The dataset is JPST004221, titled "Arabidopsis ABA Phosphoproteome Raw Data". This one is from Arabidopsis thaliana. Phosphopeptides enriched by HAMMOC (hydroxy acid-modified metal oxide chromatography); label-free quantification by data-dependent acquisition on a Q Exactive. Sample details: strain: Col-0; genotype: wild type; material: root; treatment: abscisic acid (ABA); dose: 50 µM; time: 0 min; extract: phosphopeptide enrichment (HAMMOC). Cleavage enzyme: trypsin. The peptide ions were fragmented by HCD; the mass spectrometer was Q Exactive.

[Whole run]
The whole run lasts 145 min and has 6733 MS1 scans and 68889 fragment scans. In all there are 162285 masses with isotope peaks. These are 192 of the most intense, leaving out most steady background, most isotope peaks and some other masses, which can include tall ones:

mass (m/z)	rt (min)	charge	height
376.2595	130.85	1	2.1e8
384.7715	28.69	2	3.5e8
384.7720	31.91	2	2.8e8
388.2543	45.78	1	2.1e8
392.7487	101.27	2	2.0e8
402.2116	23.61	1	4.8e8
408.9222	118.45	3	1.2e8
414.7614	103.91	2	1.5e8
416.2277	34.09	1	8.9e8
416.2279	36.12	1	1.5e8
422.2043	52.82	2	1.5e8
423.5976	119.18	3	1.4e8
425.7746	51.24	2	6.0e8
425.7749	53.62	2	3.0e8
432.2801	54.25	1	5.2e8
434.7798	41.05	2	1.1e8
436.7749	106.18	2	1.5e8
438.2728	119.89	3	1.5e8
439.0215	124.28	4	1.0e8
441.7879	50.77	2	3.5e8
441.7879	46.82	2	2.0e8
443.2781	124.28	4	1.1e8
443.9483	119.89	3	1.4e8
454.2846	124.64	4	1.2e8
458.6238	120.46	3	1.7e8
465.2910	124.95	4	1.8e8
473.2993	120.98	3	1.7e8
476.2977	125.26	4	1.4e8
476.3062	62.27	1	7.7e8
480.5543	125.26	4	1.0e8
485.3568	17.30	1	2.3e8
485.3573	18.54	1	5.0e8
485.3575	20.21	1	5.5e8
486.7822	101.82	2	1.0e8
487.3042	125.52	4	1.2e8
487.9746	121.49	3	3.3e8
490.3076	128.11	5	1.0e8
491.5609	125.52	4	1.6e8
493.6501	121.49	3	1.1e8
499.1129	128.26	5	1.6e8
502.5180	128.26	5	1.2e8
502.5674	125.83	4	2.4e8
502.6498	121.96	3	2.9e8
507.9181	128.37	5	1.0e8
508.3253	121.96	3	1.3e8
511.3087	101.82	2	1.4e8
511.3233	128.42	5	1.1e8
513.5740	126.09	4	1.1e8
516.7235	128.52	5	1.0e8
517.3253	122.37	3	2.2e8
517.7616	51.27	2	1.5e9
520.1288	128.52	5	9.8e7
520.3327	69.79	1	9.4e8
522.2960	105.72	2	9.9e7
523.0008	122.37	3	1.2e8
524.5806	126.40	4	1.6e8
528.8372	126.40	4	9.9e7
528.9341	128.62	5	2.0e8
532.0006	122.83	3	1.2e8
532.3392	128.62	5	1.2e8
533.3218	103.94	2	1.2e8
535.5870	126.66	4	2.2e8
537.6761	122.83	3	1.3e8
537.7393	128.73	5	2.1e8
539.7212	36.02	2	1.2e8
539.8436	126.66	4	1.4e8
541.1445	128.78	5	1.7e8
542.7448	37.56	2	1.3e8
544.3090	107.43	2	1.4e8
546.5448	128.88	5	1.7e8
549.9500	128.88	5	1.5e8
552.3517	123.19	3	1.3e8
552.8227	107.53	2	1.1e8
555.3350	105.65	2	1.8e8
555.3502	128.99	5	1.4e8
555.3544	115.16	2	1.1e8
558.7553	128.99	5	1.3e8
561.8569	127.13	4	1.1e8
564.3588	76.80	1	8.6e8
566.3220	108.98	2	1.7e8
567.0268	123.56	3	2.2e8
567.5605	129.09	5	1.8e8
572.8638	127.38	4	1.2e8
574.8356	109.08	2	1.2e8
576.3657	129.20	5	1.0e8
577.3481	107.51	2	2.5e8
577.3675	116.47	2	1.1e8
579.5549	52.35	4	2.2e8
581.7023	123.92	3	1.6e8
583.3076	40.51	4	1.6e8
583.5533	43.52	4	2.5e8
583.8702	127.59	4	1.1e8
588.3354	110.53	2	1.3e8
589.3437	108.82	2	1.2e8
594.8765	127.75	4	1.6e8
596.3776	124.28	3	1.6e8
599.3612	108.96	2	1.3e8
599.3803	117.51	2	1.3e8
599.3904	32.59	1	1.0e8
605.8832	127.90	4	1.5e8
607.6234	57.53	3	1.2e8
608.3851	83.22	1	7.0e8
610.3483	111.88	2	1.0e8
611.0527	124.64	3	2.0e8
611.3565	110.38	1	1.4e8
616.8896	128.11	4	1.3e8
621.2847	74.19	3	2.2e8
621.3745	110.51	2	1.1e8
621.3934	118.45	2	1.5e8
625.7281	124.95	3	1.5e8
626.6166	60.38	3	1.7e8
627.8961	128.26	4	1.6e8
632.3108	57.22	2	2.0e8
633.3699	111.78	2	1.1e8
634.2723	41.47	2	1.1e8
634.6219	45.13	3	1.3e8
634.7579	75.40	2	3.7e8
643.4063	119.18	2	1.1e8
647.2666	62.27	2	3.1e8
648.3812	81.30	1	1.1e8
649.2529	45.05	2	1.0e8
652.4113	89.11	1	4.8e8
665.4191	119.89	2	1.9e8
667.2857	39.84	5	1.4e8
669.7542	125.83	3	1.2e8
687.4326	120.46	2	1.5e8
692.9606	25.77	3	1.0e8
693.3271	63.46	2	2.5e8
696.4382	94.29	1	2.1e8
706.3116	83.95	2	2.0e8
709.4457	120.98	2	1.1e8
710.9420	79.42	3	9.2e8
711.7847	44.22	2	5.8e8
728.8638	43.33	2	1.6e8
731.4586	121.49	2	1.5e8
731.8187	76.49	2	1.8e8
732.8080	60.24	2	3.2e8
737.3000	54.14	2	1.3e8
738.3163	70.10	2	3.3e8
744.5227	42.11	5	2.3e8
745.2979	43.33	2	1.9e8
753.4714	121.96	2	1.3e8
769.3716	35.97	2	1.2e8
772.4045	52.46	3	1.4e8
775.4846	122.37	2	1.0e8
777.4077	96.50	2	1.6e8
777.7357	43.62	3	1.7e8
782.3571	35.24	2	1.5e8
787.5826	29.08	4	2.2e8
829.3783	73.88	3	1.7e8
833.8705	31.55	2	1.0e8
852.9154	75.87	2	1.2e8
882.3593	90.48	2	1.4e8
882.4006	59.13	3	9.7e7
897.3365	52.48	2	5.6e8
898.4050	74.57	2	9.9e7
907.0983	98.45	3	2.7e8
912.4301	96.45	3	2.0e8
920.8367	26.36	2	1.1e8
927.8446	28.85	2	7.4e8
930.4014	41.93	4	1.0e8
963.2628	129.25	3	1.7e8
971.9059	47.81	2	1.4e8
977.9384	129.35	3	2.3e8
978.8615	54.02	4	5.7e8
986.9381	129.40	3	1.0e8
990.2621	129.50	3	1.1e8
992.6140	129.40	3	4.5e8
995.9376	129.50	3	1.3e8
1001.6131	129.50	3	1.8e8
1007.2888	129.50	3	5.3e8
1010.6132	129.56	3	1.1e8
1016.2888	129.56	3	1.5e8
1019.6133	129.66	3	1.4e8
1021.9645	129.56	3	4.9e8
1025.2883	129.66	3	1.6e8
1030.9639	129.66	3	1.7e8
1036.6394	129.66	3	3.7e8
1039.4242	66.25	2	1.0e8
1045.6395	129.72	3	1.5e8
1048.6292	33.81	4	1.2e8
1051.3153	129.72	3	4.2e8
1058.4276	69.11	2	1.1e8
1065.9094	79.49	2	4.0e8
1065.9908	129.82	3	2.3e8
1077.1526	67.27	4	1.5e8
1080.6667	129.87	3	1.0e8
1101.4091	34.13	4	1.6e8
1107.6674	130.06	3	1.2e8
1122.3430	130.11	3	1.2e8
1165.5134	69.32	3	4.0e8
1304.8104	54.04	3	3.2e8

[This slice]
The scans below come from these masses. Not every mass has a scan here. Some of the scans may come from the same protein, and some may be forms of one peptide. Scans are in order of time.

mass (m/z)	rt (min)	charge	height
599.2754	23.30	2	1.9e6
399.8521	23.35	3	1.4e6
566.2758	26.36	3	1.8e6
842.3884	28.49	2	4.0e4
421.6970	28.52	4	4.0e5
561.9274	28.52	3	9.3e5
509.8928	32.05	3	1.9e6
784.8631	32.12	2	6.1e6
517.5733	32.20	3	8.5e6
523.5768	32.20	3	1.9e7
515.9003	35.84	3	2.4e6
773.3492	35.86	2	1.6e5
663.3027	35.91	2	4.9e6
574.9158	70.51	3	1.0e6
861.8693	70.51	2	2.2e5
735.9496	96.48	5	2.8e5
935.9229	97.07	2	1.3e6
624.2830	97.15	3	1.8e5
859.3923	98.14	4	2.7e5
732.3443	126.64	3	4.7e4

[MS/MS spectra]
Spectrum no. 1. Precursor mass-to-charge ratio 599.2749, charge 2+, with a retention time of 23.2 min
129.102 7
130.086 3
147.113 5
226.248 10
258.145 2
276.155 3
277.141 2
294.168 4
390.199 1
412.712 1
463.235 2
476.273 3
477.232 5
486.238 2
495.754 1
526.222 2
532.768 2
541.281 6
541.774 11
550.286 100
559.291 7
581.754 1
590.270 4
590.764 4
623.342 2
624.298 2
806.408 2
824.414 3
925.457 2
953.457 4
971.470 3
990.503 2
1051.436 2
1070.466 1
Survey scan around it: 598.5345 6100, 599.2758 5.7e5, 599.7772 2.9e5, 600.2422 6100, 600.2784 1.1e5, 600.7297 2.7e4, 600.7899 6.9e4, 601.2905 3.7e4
Peptide: HRLS[+79.9663]FSNEK
Probability: 98%
Other possibilities: none in contention
Protein: Putative UDP-glucuronate:xylan alpha-glucuronosyltransferase 3 (GUX3, Q8W4A7)
Peaks accounted for:
y1-H2O 129.10
y1-NH3 130.09
y1 147.11
y2-H2O 258.15
y2 276.16
b2-NH3 277.14
b2 294.17
y3 390.20
b7-H3PO4++ 412.71
b4-H3PO4 476.27
y4 477.23
b8++ 526.22
parent-H3PO4++ 550.29
parent-H2O++ 590.27
parent-NH3++ 590.76
b5-H3PO4 623.34
y5 624.30
y7-H3PO4 806.41
b7-H3PO4 824.41
b8-H3PO4 953.46
b8 1051.44

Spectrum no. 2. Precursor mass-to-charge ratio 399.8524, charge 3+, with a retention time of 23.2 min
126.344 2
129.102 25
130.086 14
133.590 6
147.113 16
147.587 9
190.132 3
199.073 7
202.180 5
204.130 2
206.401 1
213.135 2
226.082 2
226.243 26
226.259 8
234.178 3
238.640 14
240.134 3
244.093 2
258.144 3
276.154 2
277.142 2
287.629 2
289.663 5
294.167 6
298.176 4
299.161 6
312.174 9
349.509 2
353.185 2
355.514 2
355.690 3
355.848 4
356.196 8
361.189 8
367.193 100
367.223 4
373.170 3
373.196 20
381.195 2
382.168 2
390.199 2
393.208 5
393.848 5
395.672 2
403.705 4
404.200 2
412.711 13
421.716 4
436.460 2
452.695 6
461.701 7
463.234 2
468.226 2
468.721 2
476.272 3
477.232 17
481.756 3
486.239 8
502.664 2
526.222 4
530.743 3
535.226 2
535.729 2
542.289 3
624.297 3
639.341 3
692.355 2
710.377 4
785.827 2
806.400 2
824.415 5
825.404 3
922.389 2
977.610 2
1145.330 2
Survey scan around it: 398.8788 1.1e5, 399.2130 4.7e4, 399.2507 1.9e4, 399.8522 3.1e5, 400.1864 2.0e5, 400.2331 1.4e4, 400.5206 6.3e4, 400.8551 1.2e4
Same neutral mass as scan 1, at another charge and at about the same time. Shared peaks include that scan's b2, b8++, y1, y2, y3, y4 and y5.
Peptide: HRLS[+79.9663]FSNEK
Probability: 99%
Other possibilities: none in contention
Protein: Putative UDP-glucuronate:xylan alpha-glucuronosyltransferase 3 (GUX3, Q8W4A7)
Peaks accounted for:
y1-H2O 129.10
y1-NH3 130.09
y1 147.11
b2++ 147.59
b3++ 204.13
internal NE-H2O 226.08
b4-H3PO4++ 238.64
internal NE 244.09
y2-H2O 258.14
y2 276.15
b2-NH3 277.14
b4++ 287.63
b2 294.17
b5-H3PO4++ 312.17
b6-H3PO4++ 355.69
parent-H3PO4+++ 367.19
y3-NH3 373.17
y3 390.20
parent-H2O+++ 393.85
b6-H2O++ 395.67
y7-H3PO4++ 403.71
b7-H3PO4++ 412.71
y7++ 452.70
b7++ 461.70
b4-H3PO4 476.27
y4 477.23
y8-H3PO4++ 481.76
b8++ 526.22
y8++ 530.74
y5 624.30
b6-H3PO4 710.38
y7-H3PO4 806.40
b7-H3PO4 824.42
b7 922.39

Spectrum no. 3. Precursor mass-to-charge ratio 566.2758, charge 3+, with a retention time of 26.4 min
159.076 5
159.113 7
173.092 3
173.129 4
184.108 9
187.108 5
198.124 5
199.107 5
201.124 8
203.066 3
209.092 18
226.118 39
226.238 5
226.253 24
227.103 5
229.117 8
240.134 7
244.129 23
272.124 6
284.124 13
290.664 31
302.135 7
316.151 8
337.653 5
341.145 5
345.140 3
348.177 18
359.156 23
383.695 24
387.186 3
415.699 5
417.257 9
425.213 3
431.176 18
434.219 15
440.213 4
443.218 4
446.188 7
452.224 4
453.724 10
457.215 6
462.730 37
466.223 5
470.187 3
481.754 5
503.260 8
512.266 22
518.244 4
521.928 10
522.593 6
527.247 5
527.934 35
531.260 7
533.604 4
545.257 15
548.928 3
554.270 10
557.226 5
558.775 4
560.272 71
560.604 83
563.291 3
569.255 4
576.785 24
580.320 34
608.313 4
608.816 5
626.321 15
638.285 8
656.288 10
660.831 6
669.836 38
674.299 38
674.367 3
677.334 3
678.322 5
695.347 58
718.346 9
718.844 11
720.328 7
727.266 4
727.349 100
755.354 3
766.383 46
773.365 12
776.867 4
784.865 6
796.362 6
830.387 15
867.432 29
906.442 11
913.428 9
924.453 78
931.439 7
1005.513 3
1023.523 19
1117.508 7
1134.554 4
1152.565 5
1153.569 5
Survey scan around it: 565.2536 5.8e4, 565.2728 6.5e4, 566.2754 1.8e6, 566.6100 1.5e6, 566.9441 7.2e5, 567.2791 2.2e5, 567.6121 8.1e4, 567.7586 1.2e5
Peptide: DKDSVEVGTADYNRK
Probability: 99%
Other possibilities: none in contention
Protein: Beta-glucosidase 22 (BGLU22, Q9C8Y9)
Peaks accounted for:
internal GT 159.08
internal SV-CO 159.11
internal TA 173.09
internal SV 187.11
internal VE-CO 201.12
internal DS 203.07
b2-H2O 226.12
b2-NH3 227.10
internal VE 229.12
b2 244.13
internal DSV-H2O 284.12
y4++ 290.66
internal DSV 302.14
internal SVE 316.15
b6++ 337.65
b3-H2O 341.15
internal GTAD 345.14
y5++ 348.18
b3 359.16
y6++ 383.70
b7++ 387.19
b8++ 415.70
y3 417.26
y7-H2O++ 425.21
internal DSVE 431.18
y7++ 434.22
b4 446.19
y8-H2O++ 453.72
b9-H2O++ 457.22
y8++ 462.73
b9++ 466.22
y9-H2O++ 503.26
y9++ 512.27
b5-H2O 527.25
y14+++ 527.93
b5 545.26
parent-H2O+++ 560.27
parent-NH3+++ 560.60
y4-NH3 563.29
y10++ 576.79
y4 580.32
y11++ 626.32
b6-H2O 656.29
y12-H2O++ 660.83
y12++ 669.84
b6 674.30
y5-H2O 677.33
y5-NH3 678.32
y5 695.35
y13-H2O++ 718.35
y13-H2O++ isotope 718.84
y13++ 727.35
b7-H2O 755.35
y6 766.38
b7 773.37
b8 830.39
y7 867.43
y8-H2O 906.44
b9-H2O 913.43
y8 924.45
b9 931.44
y9-H2O 1005.51
y9 1023.52
b11 1117.51
y10-H2O 1134.55
y10 1152.57
y10 isotope 1153.57

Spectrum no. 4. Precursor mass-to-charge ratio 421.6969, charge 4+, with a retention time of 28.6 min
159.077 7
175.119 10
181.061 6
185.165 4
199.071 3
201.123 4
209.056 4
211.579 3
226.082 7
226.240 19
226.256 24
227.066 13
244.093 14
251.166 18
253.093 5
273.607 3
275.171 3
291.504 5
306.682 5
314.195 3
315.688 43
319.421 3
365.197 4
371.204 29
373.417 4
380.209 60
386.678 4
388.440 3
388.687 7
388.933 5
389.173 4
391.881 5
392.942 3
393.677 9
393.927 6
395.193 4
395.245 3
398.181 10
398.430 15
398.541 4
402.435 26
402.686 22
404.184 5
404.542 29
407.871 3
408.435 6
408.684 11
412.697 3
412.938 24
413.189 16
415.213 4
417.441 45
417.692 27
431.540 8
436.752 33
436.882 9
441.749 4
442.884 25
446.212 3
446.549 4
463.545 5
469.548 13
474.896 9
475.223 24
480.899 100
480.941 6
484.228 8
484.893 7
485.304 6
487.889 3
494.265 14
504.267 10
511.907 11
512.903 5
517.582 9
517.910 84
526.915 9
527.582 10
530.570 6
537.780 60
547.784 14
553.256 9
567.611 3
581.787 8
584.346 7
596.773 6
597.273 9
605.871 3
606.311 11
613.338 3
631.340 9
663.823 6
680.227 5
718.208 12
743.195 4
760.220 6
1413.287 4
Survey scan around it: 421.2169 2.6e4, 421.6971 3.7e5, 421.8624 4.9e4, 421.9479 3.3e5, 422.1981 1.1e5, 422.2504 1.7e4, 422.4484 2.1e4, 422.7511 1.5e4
Peptide: DQNDHSDLEEGIRR
Probability: 99%
Other possibilities: none in contention
Protein: 2-oxoglutarate dehydrogenase, mitochondrial (At3g55410, F4IWV2)
Peaks accounted for:
y1 175.12
b2-H2O 226.08
b2-NH3 227.07
b2 244.09
y4++ 251.17
internal DH 253.09
y7+++ 291.50
y5-H2O++ 306.68
y2-NH3 314.20
y5++ 315.69
y6-H2O++ 371.20
y6++ 380.21
y13++++ 392.94
y10+++ 404.54
parent-NH3++++ 417.44
parent-NH3++++ isotope 417.69
y7++ 436.75
y11+++ 442.88
y12+++ 480.90
y8++ 494.27
y9++ 537.78
y10++ 606.31
y5-NH3 613.34
y11++ 663.82
b6-NH3 680.23

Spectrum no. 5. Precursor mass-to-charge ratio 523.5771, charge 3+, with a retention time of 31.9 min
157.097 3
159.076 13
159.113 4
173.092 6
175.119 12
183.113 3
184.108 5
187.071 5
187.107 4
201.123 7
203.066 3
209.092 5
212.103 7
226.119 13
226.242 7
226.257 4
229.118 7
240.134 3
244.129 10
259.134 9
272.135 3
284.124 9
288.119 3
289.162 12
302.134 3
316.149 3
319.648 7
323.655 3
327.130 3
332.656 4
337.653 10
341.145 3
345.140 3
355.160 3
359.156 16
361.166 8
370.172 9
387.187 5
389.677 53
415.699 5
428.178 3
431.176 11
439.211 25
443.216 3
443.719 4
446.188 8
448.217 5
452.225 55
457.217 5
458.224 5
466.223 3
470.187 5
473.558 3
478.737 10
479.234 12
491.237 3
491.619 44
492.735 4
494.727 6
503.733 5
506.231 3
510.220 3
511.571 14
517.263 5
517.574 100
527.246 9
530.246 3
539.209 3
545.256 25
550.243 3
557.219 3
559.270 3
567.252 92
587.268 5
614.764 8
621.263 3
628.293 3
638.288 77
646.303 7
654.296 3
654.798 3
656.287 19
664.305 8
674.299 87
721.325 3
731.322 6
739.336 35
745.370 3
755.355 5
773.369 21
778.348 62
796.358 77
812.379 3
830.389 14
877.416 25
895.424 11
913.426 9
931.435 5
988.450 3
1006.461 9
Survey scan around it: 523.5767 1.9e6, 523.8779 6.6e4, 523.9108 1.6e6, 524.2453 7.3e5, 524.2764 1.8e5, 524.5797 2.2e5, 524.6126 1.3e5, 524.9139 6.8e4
Against scan 3, the neutral mass is about 128.10 Da lighter. Recurring here: scan 3's b6, b6++, b7, b7++, b8, b8++, b9 and b9++. Shifted by that mass, divided by the ion's charge: scan 3's y3 to 289.16 (y2 here), y4 to 452.23 (y3 here), y5 to 567.25 (y4 here), y6 to 638.29 (y5 here), y6++ to 319.65 (y5++ here).
Peptide: DKDSVEVGTADYNR
Probability: 99%
Other possibilities: none in contention
Protein: Beta-glucosidase 22 (BGLU22, Q9C8Y9)
Peaks accounted for:
internal VG 157.10
internal GT 159.08
internal SV-CO 159.11
internal TA 173.09
y1 175.12
internal AD 187.07
internal SV 187.11
internal VE-CO 201.12
internal DS 203.07
b2-H2O 226.12
internal VE 229.12
b2 244.13
y2-NH3 272.14
internal DSV-H2O 284.12
internal TAD 288.12
y2 289.16
internal DSV 302.13
internal SVE 316.15
y5++ 319.65
b6++ 337.65
b3-H2O 341.15
internal GTAD 345.14
b3 359.16
y6-H2O++ 361.17
y6++ 370.17
b7++ 387.19
y7-H2O++ 389.68
b8++ 415.70
b4-H2O 428.18
internal DSVE 431.18
y8-H2O++ 439.21
b4 446.19
y8++ 448.22
y3 452.23
b9-H2O++ 457.22
b9++ 466.22
b10-H2O++ 492.74
y9-H2O++ 503.73
a5 517.26
parent-H2O+++ 517.57
b5-H2O 527.25
b5 545.26
b11-H2O++ 550.24
y4 567.25
y5-NH3 621.26
y5 638.29
a6 646.30
y12-H2O++ 654.30
y12-H2O++ isotope 654.80
b6-H2O 656.29
b6 674.30
y6-H2O 721.33
y6 739.34
a7 745.37
b7-H2O 755.36
b7 773.37
y7-H2O 778.35
y7 796.36
b8-H2O 812.38
b8 830.39
y8-H2O 877.42
y8 895.42
b9-H2O 913.43
b9 931.44
y9-H2O 1006.46

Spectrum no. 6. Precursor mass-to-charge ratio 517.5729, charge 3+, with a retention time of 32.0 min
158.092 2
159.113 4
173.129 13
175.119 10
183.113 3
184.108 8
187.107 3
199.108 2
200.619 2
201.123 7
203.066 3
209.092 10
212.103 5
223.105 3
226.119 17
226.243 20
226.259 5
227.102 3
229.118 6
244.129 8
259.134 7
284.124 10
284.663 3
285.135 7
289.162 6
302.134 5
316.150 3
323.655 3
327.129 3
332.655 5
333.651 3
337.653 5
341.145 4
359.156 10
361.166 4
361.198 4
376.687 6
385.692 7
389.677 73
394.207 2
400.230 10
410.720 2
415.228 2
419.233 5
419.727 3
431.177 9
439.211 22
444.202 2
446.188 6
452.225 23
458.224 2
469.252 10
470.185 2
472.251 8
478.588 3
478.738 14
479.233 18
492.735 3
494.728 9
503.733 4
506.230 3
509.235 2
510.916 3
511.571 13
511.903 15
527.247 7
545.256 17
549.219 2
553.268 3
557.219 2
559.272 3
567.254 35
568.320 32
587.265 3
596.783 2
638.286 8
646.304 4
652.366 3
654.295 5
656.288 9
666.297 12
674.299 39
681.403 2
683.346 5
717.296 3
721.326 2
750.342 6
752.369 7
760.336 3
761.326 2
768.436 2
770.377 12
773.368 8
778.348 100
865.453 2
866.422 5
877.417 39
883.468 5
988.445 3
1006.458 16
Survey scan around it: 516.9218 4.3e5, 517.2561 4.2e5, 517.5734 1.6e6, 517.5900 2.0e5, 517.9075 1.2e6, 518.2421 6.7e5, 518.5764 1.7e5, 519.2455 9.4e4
Compared with scan 5, the neutral mass is about 18.01 Da lighter. Shared peaks include that scan's b6, b6++, b7, y1, y2, y3, y4 and y5. Shifted by that mass, divided by the ion's charge: scan 5's y6 to 721.33, y6++ to 361.17, y7 to 778.35, y8 to 877.42, y8++ to 439.21.
Peptide: DKDSVEVGT[-18.0106]ADYNR
Probability: 90%
Other possibilities: none in contention
Protein: Beta-glucosidase 22 (BGLU22, Q9C8Y9)
Peaks accounted for:
y1-NH3 158.09
internal SV-CO 159.11
y1 175.12
internal SV 187.11
internal VE-CO 201.12
internal DS 203.07
internal GT[-18.0106]A 212.10
b2-H2O 226.12
b2-NH3 227.10
internal VE 229.12
b2 244.13
internal DSV-H2O 284.12
y2 289.16
internal DSV 302.13
internal SVE 316.15
internal GT[-18.0106]AD 327.13
b6++ 337.65
b3-H2O 341.15
b3 359.16
y6++ 361.17
y7++ 389.68
internal DSVE 431.18
y8++ 439.21
b4 446.19
y3 452.23
y13+++ 479.23
b10++ 492.74
y9-H2O++ 494.73
y9++ 503.73
parent-H2O+++ 511.57
parent-NH3+++ 511.90
b5-H2O 527.25
b5 545.26
y10++ 553.27
y4 567.25
y11++ 596.78
y5 638.29
a6 646.30
y12++ 654.30
b6-H2O 656.29
b6 674.30
y6 721.33
y7-H2O 760.34
y7-NH3 761.33
b7 773.37
y7 778.35
y8 877.42
y9-H2O 988.45
y9 1006.46

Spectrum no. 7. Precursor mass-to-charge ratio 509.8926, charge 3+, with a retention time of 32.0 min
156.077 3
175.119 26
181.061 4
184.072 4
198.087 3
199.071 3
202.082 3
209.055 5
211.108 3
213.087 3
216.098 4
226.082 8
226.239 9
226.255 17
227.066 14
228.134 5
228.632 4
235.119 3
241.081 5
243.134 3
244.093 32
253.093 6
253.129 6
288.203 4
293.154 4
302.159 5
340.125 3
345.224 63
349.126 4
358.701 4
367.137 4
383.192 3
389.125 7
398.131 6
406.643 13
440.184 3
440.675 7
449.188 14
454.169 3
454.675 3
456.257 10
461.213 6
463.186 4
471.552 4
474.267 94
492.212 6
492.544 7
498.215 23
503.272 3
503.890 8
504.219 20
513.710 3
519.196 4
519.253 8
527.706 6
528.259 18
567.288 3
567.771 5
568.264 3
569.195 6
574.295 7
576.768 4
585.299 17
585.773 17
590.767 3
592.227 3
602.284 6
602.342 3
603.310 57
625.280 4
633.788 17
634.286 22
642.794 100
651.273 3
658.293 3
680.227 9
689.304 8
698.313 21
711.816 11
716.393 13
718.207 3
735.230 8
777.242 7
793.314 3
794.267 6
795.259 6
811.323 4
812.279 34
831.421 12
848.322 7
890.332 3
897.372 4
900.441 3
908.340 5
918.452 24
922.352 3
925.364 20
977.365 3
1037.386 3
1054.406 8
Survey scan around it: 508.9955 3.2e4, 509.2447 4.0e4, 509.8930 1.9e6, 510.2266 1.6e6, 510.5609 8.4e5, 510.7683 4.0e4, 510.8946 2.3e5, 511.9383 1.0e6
Relative to scan 4, the neutral mass is about 156.10 Da lighter. The peaks in common include scan 4's b2 and y1. Shifted by that mass, divided by the ion's charge: scan 4's y6++ to 302.16 (y5++ here), y7++ to 358.70 (y6++ here), y10++ to 528.26 (y9++ here), y11++ to 585.77 (y10++ here).
Peptide: DQNDHSDLEEGIR
Probability: 99%
Other possibilities: none in contention
Protein: 2-oxoglutarate dehydrogenase, mitochondrial (At3g55410, F4IWV2)
Peaks accounted for:
y1 175.12
a2 216.10
b2-H2O 226.08
b2-NH3 227.07
y4-H2O++ 228.63
internal LE 243.13
b2 244.09
internal DH 253.09
y2 288.20
y5-H2O++ 293.15
y5++ 302.16
b3-H2O 340.13
y3 345.22
b6++ 349.13
y6++ 358.70
internal NDH 367.14
b7-NH3++ 398.13
b7++ 406.64
internal NDHS 454.17
b8-NH3++ 454.68
y4-H2O 456.26
b8++ 463.19
y12+++ 471.55
y4 474.27
parent-H2O+++ 503.89
parent-NH3+++ 504.22
b9-NH3++ 519.20
y9-H2O++ 519.25
b9++ 527.71
y9++ 528.26
y10-H2O++ 576.77
y5-H2O 585.30
y10++ 585.77
b10++ 592.23
y5 603.31
y11-H2O++ 633.79
y11-NH3++ 634.29
y11++ 642.79
b6-NH3 680.23
y12-NH3++ 698.31
y6 716.39
b7-H2O 794.27
b7-NH3 795.26
b7 812.28
y7 831.42
a8 897.37
y8-H2O 900.44
b8-NH3 908.34
y8 918.45
b8 925.36
b9-NH3 1037.39
b9 1054.41

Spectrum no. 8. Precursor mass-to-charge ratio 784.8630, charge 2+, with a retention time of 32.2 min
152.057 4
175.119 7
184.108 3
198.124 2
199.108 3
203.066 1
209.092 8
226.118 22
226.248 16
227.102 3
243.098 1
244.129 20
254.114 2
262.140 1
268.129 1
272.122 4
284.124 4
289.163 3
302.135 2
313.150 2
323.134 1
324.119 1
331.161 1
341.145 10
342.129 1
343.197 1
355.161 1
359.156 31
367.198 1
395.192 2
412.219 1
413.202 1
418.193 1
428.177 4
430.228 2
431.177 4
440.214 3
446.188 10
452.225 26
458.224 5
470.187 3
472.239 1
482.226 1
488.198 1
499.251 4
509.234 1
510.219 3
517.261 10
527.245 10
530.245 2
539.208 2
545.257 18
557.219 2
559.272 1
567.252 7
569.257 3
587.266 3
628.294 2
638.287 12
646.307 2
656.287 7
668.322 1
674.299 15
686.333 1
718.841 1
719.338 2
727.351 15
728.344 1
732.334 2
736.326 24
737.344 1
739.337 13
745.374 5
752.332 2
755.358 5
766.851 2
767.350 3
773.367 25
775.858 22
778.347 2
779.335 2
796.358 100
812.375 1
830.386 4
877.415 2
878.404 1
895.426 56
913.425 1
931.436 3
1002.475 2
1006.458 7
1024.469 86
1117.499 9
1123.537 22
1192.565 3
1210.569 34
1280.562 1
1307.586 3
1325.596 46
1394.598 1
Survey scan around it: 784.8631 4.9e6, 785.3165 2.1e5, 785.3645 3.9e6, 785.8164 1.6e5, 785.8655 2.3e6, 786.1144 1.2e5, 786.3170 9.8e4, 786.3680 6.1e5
The same neutral mass as scan 5, in a different charge state and at about the same time. Shared peaks include that scan's y1, y2, y3, y4, y5, y6, y7 and y8.
Peptide: DKDSVEVGTADYNR
Probability: 99%
Other possibilities: none in contention
Protein: Beta-glucosidase 22 (BGLU22, Q9C8Y9)
Peaks accounted for:
y1 175.12
internal DS 203.07
b2-H2O 226.12
b2-NH3 227.10
b2 244.13
internal DSV-H2O 284.12
y2 289.16
internal DSV 302.14
a3 331.16
b3-H2O 341.15
b3-NH3 342.13
b3 359.16
a4 418.19
b4-H2O 428.18
internal KDSV 430.23
internal DSVE 431.18
b4 446.19
y3 452.23
a5 517.26
b5-H2O 527.25
b5 545.26
y4 567.25
y5 638.29
a6 646.31
b6-H2O 656.29
b6 674.30
y13-NH3++ 718.84
y13-NH3++ isotope 719.34
y13++ 727.35
y6 739.34
a7 745.37
b7-H2O 755.36
b7 773.37
parent-H2O++ 775.86
y7-H2O 778.35
y7-NH3 779.34
y7 796.36
b8-H2O 812.38
b8 830.39
y8-H2O 877.42
y8-NH3 878.40
y8 895.43
b9-H2O 913.43
b9 931.44
b10 1002.48
y9-H2O 1006.46
y9 1024.47
b11 1117.50
y10 1123.54
y11-H2O 1192.57
y11 1210.57
b12 1280.56
y12-H2O 1307.59
y12 1325.60
b13 1394.60

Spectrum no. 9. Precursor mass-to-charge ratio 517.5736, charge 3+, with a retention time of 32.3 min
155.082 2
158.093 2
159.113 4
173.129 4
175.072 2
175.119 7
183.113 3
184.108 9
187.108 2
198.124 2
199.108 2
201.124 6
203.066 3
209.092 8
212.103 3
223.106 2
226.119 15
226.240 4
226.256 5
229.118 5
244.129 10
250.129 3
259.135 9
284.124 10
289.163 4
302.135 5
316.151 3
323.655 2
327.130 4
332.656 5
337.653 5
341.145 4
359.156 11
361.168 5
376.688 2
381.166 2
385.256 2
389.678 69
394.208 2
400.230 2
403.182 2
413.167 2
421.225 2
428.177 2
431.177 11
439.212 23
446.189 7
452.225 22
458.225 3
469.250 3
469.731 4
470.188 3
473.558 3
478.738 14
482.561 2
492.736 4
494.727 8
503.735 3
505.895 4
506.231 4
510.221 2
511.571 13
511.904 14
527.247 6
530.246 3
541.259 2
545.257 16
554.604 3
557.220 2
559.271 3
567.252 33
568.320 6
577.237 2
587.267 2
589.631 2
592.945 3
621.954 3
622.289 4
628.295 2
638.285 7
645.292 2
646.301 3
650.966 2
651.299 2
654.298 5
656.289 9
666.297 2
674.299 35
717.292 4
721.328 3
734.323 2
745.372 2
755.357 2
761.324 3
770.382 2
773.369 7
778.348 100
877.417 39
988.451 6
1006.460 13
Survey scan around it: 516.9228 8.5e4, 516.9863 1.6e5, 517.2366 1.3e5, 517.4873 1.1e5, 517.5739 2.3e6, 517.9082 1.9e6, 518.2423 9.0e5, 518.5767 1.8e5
The same precursor as scan 6 and at about the same time. Shared peaks include that scan's y6++, y7, y7++, y8, y8++, y9, y9++ and y12++.
Peptide: DKDSVEVGT[-18.0106]ADYNR
Probability: 90%
Other possibilities: none in contention
Protein: Beta-glucosidase 22 (BGLU22, Q9C8Y9)
Peaks accounted for:
internal T[-18.0106]A 155.08
y1-NH3 158.09
internal SV-CO 159.11
internal DS-CO 175.07
y1 175.12
internal SV 187.11
internal VE-CO 201.12
internal DS 203.07
internal GT[-18.0106]A 212.10
b2-H2O 226.12
internal VE 229.12
b2 244.13
internal DSV-H2O 284.12
y2 289.16
internal DSV 302.14
internal SVE 316.15
internal GT[-18.0106]AD 327.13
b6++ 337.65
b3-H2O 341.15
b3 359.16
y6++ 361.17
y7-NH3++ 381.17
y7++ 389.68
b4-H2O 428.18
internal DSVE 431.18
y8++ 439.21
b4 446.19
y3 452.23
b10++ 492.74
y9-H2O++ 494.73
y9++ 503.74
parent-H2O+++ 511.57
parent-NH3+++ 511.90
b5-H2O 527.25
b5 545.26
y4 567.25
y5 638.29
y12-H2O++ 645.29
a6 646.30
y12++ 654.30
b6-H2O 656.29
b6 674.30
y6 721.33
a7 745.37
b7-H2O 755.36
y7-NH3 761.32
b7 773.37
y7 778.35
y8 877.42
y9-H2O 988.45
y9 1006.46

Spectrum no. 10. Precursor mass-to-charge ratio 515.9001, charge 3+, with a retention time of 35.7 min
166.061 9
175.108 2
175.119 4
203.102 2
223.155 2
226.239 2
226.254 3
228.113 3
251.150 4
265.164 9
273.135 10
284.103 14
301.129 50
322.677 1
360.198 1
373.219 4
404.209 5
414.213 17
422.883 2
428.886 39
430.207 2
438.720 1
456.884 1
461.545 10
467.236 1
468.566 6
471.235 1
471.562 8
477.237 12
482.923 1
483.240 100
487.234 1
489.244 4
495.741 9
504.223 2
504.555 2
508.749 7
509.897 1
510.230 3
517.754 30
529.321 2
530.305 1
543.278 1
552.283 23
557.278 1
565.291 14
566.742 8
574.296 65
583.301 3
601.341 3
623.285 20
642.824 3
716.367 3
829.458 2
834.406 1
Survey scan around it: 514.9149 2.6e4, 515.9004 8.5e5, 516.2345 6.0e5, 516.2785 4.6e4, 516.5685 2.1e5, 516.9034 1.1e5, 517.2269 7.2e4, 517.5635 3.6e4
Peptide: YHLGTS[+79.9663]YDRPTR
Probability: 95%
Other possibilities: none in contention
Protein: 2-oxoglutarate dehydrogenase, mitochondrial (At3g55410, F4IWV2)
Peaks accounted for:
y1 175.12
internal HL-CO 223.16
internal HL 251.15
y4++ 265.16
a2 273.14
b2 301.13
y5++ 322.68
y3 373.22
y6++ 404.21
b3 414.21
y7-H3PO4++ 438.72
y11+++ 461.55
b4 471.24
parent-H3PO4+++ 483.24
y8-H3PO4++ 489.24
parent-H2O+++ 509.90
y9-H3PO4++ 517.75
y4 529.32
y9++ 566.74
y10-H3PO4++ 574.30
y10++ 623.29
y11-H3PO4++ 642.82

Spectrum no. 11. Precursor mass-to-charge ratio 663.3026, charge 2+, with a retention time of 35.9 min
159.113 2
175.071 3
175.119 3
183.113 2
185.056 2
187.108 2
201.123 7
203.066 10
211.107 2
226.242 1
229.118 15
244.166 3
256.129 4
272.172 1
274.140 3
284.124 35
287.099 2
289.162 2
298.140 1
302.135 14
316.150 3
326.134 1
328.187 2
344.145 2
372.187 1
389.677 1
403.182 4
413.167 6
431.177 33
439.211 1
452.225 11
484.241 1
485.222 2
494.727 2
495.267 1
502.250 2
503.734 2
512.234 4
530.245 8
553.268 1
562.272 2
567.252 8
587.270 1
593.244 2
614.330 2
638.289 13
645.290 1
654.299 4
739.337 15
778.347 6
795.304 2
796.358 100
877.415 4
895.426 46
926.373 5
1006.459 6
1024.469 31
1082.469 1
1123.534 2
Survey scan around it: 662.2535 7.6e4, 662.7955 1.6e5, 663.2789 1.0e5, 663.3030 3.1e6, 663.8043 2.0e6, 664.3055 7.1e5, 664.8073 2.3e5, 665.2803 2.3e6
Compared with scan 5, the neutral mass is about 243.12 Da lighter. Shared peaks include that scan's y1, y2, y3, y4, y5, y6, y7 and y8. Moved by the same mass: that scan's b4 to 203.07 (b2 here), b5 to 302.14 (b3 here), b6 to 431.18 (b4 here), b7 to 530.25 (b5 here), b8 to 587.27 (b6 here).
Peptide: DSVEVGTADYNR
Probability: 99%
Other possibilities: none in contention
Protein: Beta-glucosidase 22 (BGLU22, Q9C8Y9)
Peaks accounted for:
internal SV-CO 159.11
a2 175.07
y1 175.12
b2-H2O 185.06
internal SV 187.11
internal VE-CO 201.12
b2 203.07
internal VE-H2O 211.11
internal VE 229.12
a3 274.14
b3-H2O 284.12
y2 289.16
internal SVE-H2O 298.14
b3 302.14
internal SVE 316.15
internal VEV 328.19
y7-H2O++ 389.68
a4 403.18
b4-H2O 413.17
b4 431.18
y8-H2O++ 439.21
y3 452.23
a5 502.25
y9-H2O++ 503.73
b5-H2O 512.23
b5 530.25
y10-H2O++ 553.27
y10++ 562.27
y4 567.25
b6 587.27
y5 638.29
parent-H2O++ 654.30
y6 739.34
y7-H2O 778.35
y7 796.36
y8-H2O 877.42
y8 895.43
y9-H2O 1006.46
y9 1024.47
y10 1123.53

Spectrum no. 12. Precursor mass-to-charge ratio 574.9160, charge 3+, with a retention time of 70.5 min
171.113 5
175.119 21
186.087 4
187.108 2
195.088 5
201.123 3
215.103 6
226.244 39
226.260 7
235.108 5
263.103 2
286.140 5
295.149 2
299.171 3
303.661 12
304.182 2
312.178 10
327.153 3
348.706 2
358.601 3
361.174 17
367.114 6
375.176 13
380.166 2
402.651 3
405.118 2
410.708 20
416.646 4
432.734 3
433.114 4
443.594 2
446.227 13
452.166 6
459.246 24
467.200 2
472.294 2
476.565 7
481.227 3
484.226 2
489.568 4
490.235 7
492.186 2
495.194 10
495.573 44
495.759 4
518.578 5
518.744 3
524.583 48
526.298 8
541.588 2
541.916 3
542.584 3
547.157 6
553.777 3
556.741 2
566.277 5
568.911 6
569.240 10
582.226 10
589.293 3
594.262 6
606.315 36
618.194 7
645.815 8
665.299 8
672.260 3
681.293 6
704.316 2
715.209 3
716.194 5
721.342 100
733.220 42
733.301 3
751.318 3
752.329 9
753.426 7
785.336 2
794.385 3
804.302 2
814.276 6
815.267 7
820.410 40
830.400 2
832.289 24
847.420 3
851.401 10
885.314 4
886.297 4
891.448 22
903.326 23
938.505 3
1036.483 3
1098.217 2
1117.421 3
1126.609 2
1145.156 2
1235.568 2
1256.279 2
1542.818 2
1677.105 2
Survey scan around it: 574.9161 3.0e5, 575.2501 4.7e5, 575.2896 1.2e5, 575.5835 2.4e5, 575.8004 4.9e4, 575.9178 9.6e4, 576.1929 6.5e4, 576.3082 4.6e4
Peptide: C[+47.9847]SGHNADVAVDFFHR
Probability: 85%
Other possibilities: none in contention
Protein: Beta-glucosidase 22 (BGLU22, Q9C8Y9)
Peaks accounted for:
internal VA 171.11
y1 175.12
internal NA 186.09
internal DV-CO 187.11
internal GH 195.09
internal DV 215.10
internal DF-CO 235.11
internal DF 263.10
internal ADV 286.14
y2-NH3 295.15
y4++ 303.66
y2 312.18
b7-NH3++ 358.60
y5++ 361.17
b7++ 367.11
internal GHNA 380.17
a4 405.12
y6++ 410.71
b8++ 416.65
b4 433.11
y7++ 446.23
b9++ 452.17
y3 459.25
y12+++ 476.57
y13+++ 495.57
y8++ 495.76
y14+++ 524.58
b5 547.16
parent-H2O+++ 568.91
parent-NH3+++ 569.24
y4-NH3 589.29
y4 606.32
b6 618.19
y11++ 645.82
y5-NH3 704.32
b7-H2O 715.21
b7-NH3 716.19
y5 721.34
b7 733.22
b8-H2O 814.28
b8-NH3 815.27
y6 820.41
b8 832.29
b9-H2O 885.31
b9-NH3 886.30
y7 891.45
b9 903.33
b11 1117.42

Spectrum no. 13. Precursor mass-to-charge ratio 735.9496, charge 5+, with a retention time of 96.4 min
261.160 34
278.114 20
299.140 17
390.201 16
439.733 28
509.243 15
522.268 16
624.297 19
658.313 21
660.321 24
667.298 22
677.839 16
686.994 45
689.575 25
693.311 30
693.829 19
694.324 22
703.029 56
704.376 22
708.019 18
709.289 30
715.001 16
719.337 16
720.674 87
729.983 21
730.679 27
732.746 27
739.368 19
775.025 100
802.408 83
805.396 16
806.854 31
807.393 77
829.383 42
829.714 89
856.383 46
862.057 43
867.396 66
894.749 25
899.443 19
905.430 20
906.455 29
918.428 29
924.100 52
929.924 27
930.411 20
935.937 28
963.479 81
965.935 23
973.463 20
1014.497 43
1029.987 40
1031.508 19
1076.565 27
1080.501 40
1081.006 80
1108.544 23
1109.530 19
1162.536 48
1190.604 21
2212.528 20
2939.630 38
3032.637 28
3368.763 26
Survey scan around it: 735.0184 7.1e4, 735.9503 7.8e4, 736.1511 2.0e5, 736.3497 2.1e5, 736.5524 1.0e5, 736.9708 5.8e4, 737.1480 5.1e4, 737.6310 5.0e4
Peptide: LKDSTDFVGLNYYTSTFSNHNEKPDPSTPSWK
Probability: 90%
Other possibilities: none in contention
Protein: Beta-glucosidase 22 (BGLU22, Q9C8Y9)
Peaks accounted for:
internal NY 278.11
y16+++ 624.30
b6 660.32
y18+++ 686.99
y19+++ 720.67
y20+++ 775.03
y7 802.41
b7 807.39
y21+++ 829.38
y21+++ isotope 829.71
y22+++ 867.40
y8-H2O 899.44
b8 906.46
y24+++ 924.10
y16++ 935.94
b9 963.48
y9 1014.50
y18++ 1029.99
b10 1076.57
y19++ 1080.50
y19++ isotope 1081.01
b11 1190.60

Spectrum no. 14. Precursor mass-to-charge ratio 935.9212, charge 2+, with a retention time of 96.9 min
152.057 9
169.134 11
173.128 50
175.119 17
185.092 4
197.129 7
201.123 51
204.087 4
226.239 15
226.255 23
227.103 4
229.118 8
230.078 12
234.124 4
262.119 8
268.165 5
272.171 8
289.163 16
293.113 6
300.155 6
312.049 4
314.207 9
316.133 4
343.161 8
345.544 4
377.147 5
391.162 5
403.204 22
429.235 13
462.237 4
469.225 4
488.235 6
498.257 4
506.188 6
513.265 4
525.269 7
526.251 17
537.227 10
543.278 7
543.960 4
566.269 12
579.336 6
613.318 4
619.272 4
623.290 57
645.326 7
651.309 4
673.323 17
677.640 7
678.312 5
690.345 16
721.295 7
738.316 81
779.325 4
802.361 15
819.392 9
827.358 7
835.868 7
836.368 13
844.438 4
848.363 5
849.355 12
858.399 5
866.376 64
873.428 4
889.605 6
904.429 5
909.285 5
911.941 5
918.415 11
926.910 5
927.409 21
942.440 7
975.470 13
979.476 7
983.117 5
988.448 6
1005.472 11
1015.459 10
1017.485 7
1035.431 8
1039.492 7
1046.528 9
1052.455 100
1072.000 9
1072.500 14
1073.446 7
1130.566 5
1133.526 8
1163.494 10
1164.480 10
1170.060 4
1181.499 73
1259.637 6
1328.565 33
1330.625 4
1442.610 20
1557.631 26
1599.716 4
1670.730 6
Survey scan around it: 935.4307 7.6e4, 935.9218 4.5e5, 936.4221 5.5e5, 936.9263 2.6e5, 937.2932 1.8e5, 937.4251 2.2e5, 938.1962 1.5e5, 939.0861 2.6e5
Peptide: SLLDNFEWQDGYNNR
Probability: 99%
Other possibilities: none in contention
Protein: Beta-glucosidase 22 (BGLU22, Q9C8Y9)
Peaks accounted for:
a2 173.13
y1 175.12
b2 201.12
internal LD 229.12
internal DN 230.08
internal NF-CO 234.12
internal NF 262.12
y2 289.16
b3 314.21
internal LDN 343.16
internal DNF 377.15
internal NFE 391.16
y3 403.20
b4 429.24
internal DNFE 506.19
b5-H2O 525.27
b5-NH3 526.25
b5 543.28
y4 566.27
y5 623.29
b6-NH3 673.32
b6 690.35
y6-NH3 721.30
y6 738.32
y12++ 779.33
b7-NH3 802.36
b7 819.39
y13-NH3++ 827.36
y13++ 835.87
y13++ isotope 836.37
y7-H2O 848.36
y7-NH3 849.36
y7 866.38
parent-H2O++ 926.91
parent-NH3++ 927.41
b8-NH3 988.45
b8 1005.47
y8-NH3 1035.43
y8 1052.46
b9 1133.53
y9-H2O 1163.49
y9-NH3 1164.48
y9 1181.50
y10 1328.57
y11 1442.61
y12 1557.63
y13 1670.73

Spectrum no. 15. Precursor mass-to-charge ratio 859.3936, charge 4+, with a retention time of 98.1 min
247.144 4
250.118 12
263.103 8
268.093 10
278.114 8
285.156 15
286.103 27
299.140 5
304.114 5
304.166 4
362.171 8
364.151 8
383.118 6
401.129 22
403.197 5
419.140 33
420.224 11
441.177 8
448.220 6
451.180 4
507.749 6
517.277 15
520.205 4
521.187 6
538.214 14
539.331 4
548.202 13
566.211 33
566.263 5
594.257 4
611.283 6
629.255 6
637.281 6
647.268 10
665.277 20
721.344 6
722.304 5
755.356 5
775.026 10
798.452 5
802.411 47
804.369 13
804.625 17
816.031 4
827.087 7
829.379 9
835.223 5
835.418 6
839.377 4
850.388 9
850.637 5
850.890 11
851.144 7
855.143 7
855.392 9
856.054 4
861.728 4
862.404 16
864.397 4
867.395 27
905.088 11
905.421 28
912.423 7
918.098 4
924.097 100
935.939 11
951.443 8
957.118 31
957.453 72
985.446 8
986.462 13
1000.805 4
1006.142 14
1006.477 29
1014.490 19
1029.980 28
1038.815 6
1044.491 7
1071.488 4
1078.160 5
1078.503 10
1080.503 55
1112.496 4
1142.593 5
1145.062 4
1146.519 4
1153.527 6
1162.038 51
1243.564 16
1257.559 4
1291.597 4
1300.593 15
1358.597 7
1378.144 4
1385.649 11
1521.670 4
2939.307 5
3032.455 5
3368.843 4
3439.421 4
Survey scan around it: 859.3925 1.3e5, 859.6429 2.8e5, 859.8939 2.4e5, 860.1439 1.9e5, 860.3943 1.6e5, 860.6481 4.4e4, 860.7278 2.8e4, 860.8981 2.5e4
Relative to scan 13, the neutral mass is about 241.17 Da lighter. Shared peaks include scan 13's y9, y16++, y18++, y19++, y20+++, y21+++, y22+++ and y24+++. Shifted by that mass: that scan's b8 to 665.28 (b6 here), b9 to 722.30 (b7 here).
Peptide: DSTDFVGLNYYTSTFSNHNEKPDPSTPSWK
Probability: 99%
Other possibilities: none in contention
Protein: Beta-glucosidase 22 (BGLU22, Q9C8Y9)
Peaks accounted for:
internal FV 247.14
internal NY-CO 250.12
internal DF 263.10
internal NY 278.11
internal GLN 285.16
b3-H2O 286.10
b3 304.11
internal FVG 304.17
internal DFV 362.17
internal TDF 364.15
b4-H2O 401.13
y3-NH3 403.20
b4 419.14
y3 420.22
internal NYY 441.18
internal GLNY 448.22
internal STDF 451.18
y9++ 507.75
y4 517.28
a5 538.21
b5-H2O 548.20
b5 566.21
a6 637.28
b6-H2O 647.27
b6 665.28
b7 722.30
y20+++ 775.03
y7 802.41
y21+++ 829.38
parent-NH3++++ 855.14
parent-NH3++++ isotope 855.39
y15++ 862.40
y22+++ 867.40
y23+++ 905.09
y23+++ isotope 905.42
y24+++ 924.10
y16++ 935.94
y25+++ 957.12
y25+++ isotope 957.45
y17++ 986.46
y26+++ 1006.14
y26+++ isotope 1006.48
y9 1014.49
y18++ 1029.98
y27+++ 1044.49
y19-H2O++ 1071.49
y28+++ 1078.16
y28+++ isotope 1078.50
y19++ 1080.50
b10 1112.50
y10 1142.59
y20-NH3++ 1153.53
y20++ 1162.04
y21++ 1243.56
y22++ 1300.59
b12-H2O 1358.60

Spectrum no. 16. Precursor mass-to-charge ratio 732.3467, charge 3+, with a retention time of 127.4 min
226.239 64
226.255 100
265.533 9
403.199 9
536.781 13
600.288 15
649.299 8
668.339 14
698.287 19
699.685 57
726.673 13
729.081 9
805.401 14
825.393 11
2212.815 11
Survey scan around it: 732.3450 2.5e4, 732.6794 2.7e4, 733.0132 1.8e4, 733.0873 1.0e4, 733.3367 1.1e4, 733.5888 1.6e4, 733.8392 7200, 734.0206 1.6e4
Peptide: unknown

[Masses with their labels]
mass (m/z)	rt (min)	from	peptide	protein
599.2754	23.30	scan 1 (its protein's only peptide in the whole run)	HRLS[+79.9663]FSNEK	GUX3 (rests on one peptide)
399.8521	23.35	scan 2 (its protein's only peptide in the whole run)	HRLS[+79.9663]FSNEK	GUX3 (rests on one peptide)
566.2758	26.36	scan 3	DKDSVEVGTADYNRK	BGLU22
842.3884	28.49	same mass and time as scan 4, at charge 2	DQNDHSDLEEGIRR	2-oxoglutarate dehydrogenase, mitochondrial (F4IWV2)
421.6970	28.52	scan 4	DQNDHSDLEEGIRR	2-oxoglutarate dehydrogenase, mitochondrial (F4IWV2)
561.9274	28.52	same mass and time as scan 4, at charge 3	DQNDHSDLEEGIRR	2-oxoglutarate dehydrogenase, mitochondrial (F4IWV2)
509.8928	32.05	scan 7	DQNDHSDLEEGIR	2-oxoglutarate dehydrogenase, mitochondrial (F4IWV2)
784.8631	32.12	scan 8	DKDSVEVGTADYNR	BGLU22
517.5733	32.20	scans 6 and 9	DKDSVEVGT[-18.0106]ADYNR	BGLU22
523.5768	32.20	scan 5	DKDSVEVGTADYNR	BGLU22
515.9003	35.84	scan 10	YHLGTS[+79.9663]YDRPTR	2-oxoglutarate dehydrogenase, mitochondrial (F4IWV2)
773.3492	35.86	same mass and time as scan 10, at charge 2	YHLGTS[+79.9663]YDRPTR	2-oxoglutarate dehydrogenase, mitochondrial (F4IWV2)
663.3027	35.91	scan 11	DSVEVGTADYNR	BGLU22
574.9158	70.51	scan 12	C[+47.9847]SGHNADVAVDFFHR	BGLU22
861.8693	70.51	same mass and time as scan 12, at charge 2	C[+47.9847]SGHNADVAVDFFHR	BGLU22
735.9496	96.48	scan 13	LKDSTDFVGLNYYTSTFSNHNEKPDPSTPSWK	BGLU22
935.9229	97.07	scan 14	SLLDNFEWQDGYNNR	BGLU22
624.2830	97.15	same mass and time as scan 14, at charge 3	SLLDNFEWQDGYNNR	BGLU22
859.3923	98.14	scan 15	DSTDFVGLNYYTSTFSNHNEKPDPSTPSWK	BGLU22
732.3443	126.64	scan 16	no label	-

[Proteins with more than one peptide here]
- Scans 3, 5, 6, 8, 9, 11, 12, 13, 14 and 15: 7 peptides of Beta-glucosidase 22 (BGLU22, Q9C8Y9). These scans cover residues 81-95, 334-365, 427-441 and 469-483 of its 524 residues.
- Scans 4, 7 and 10: 3 peptides of 2-oxoglutarate dehydrogenase, mitochondrial (At3g55410, F4IWV2). These scans cover residues 338-349 and 880-893 of its 1017 residues.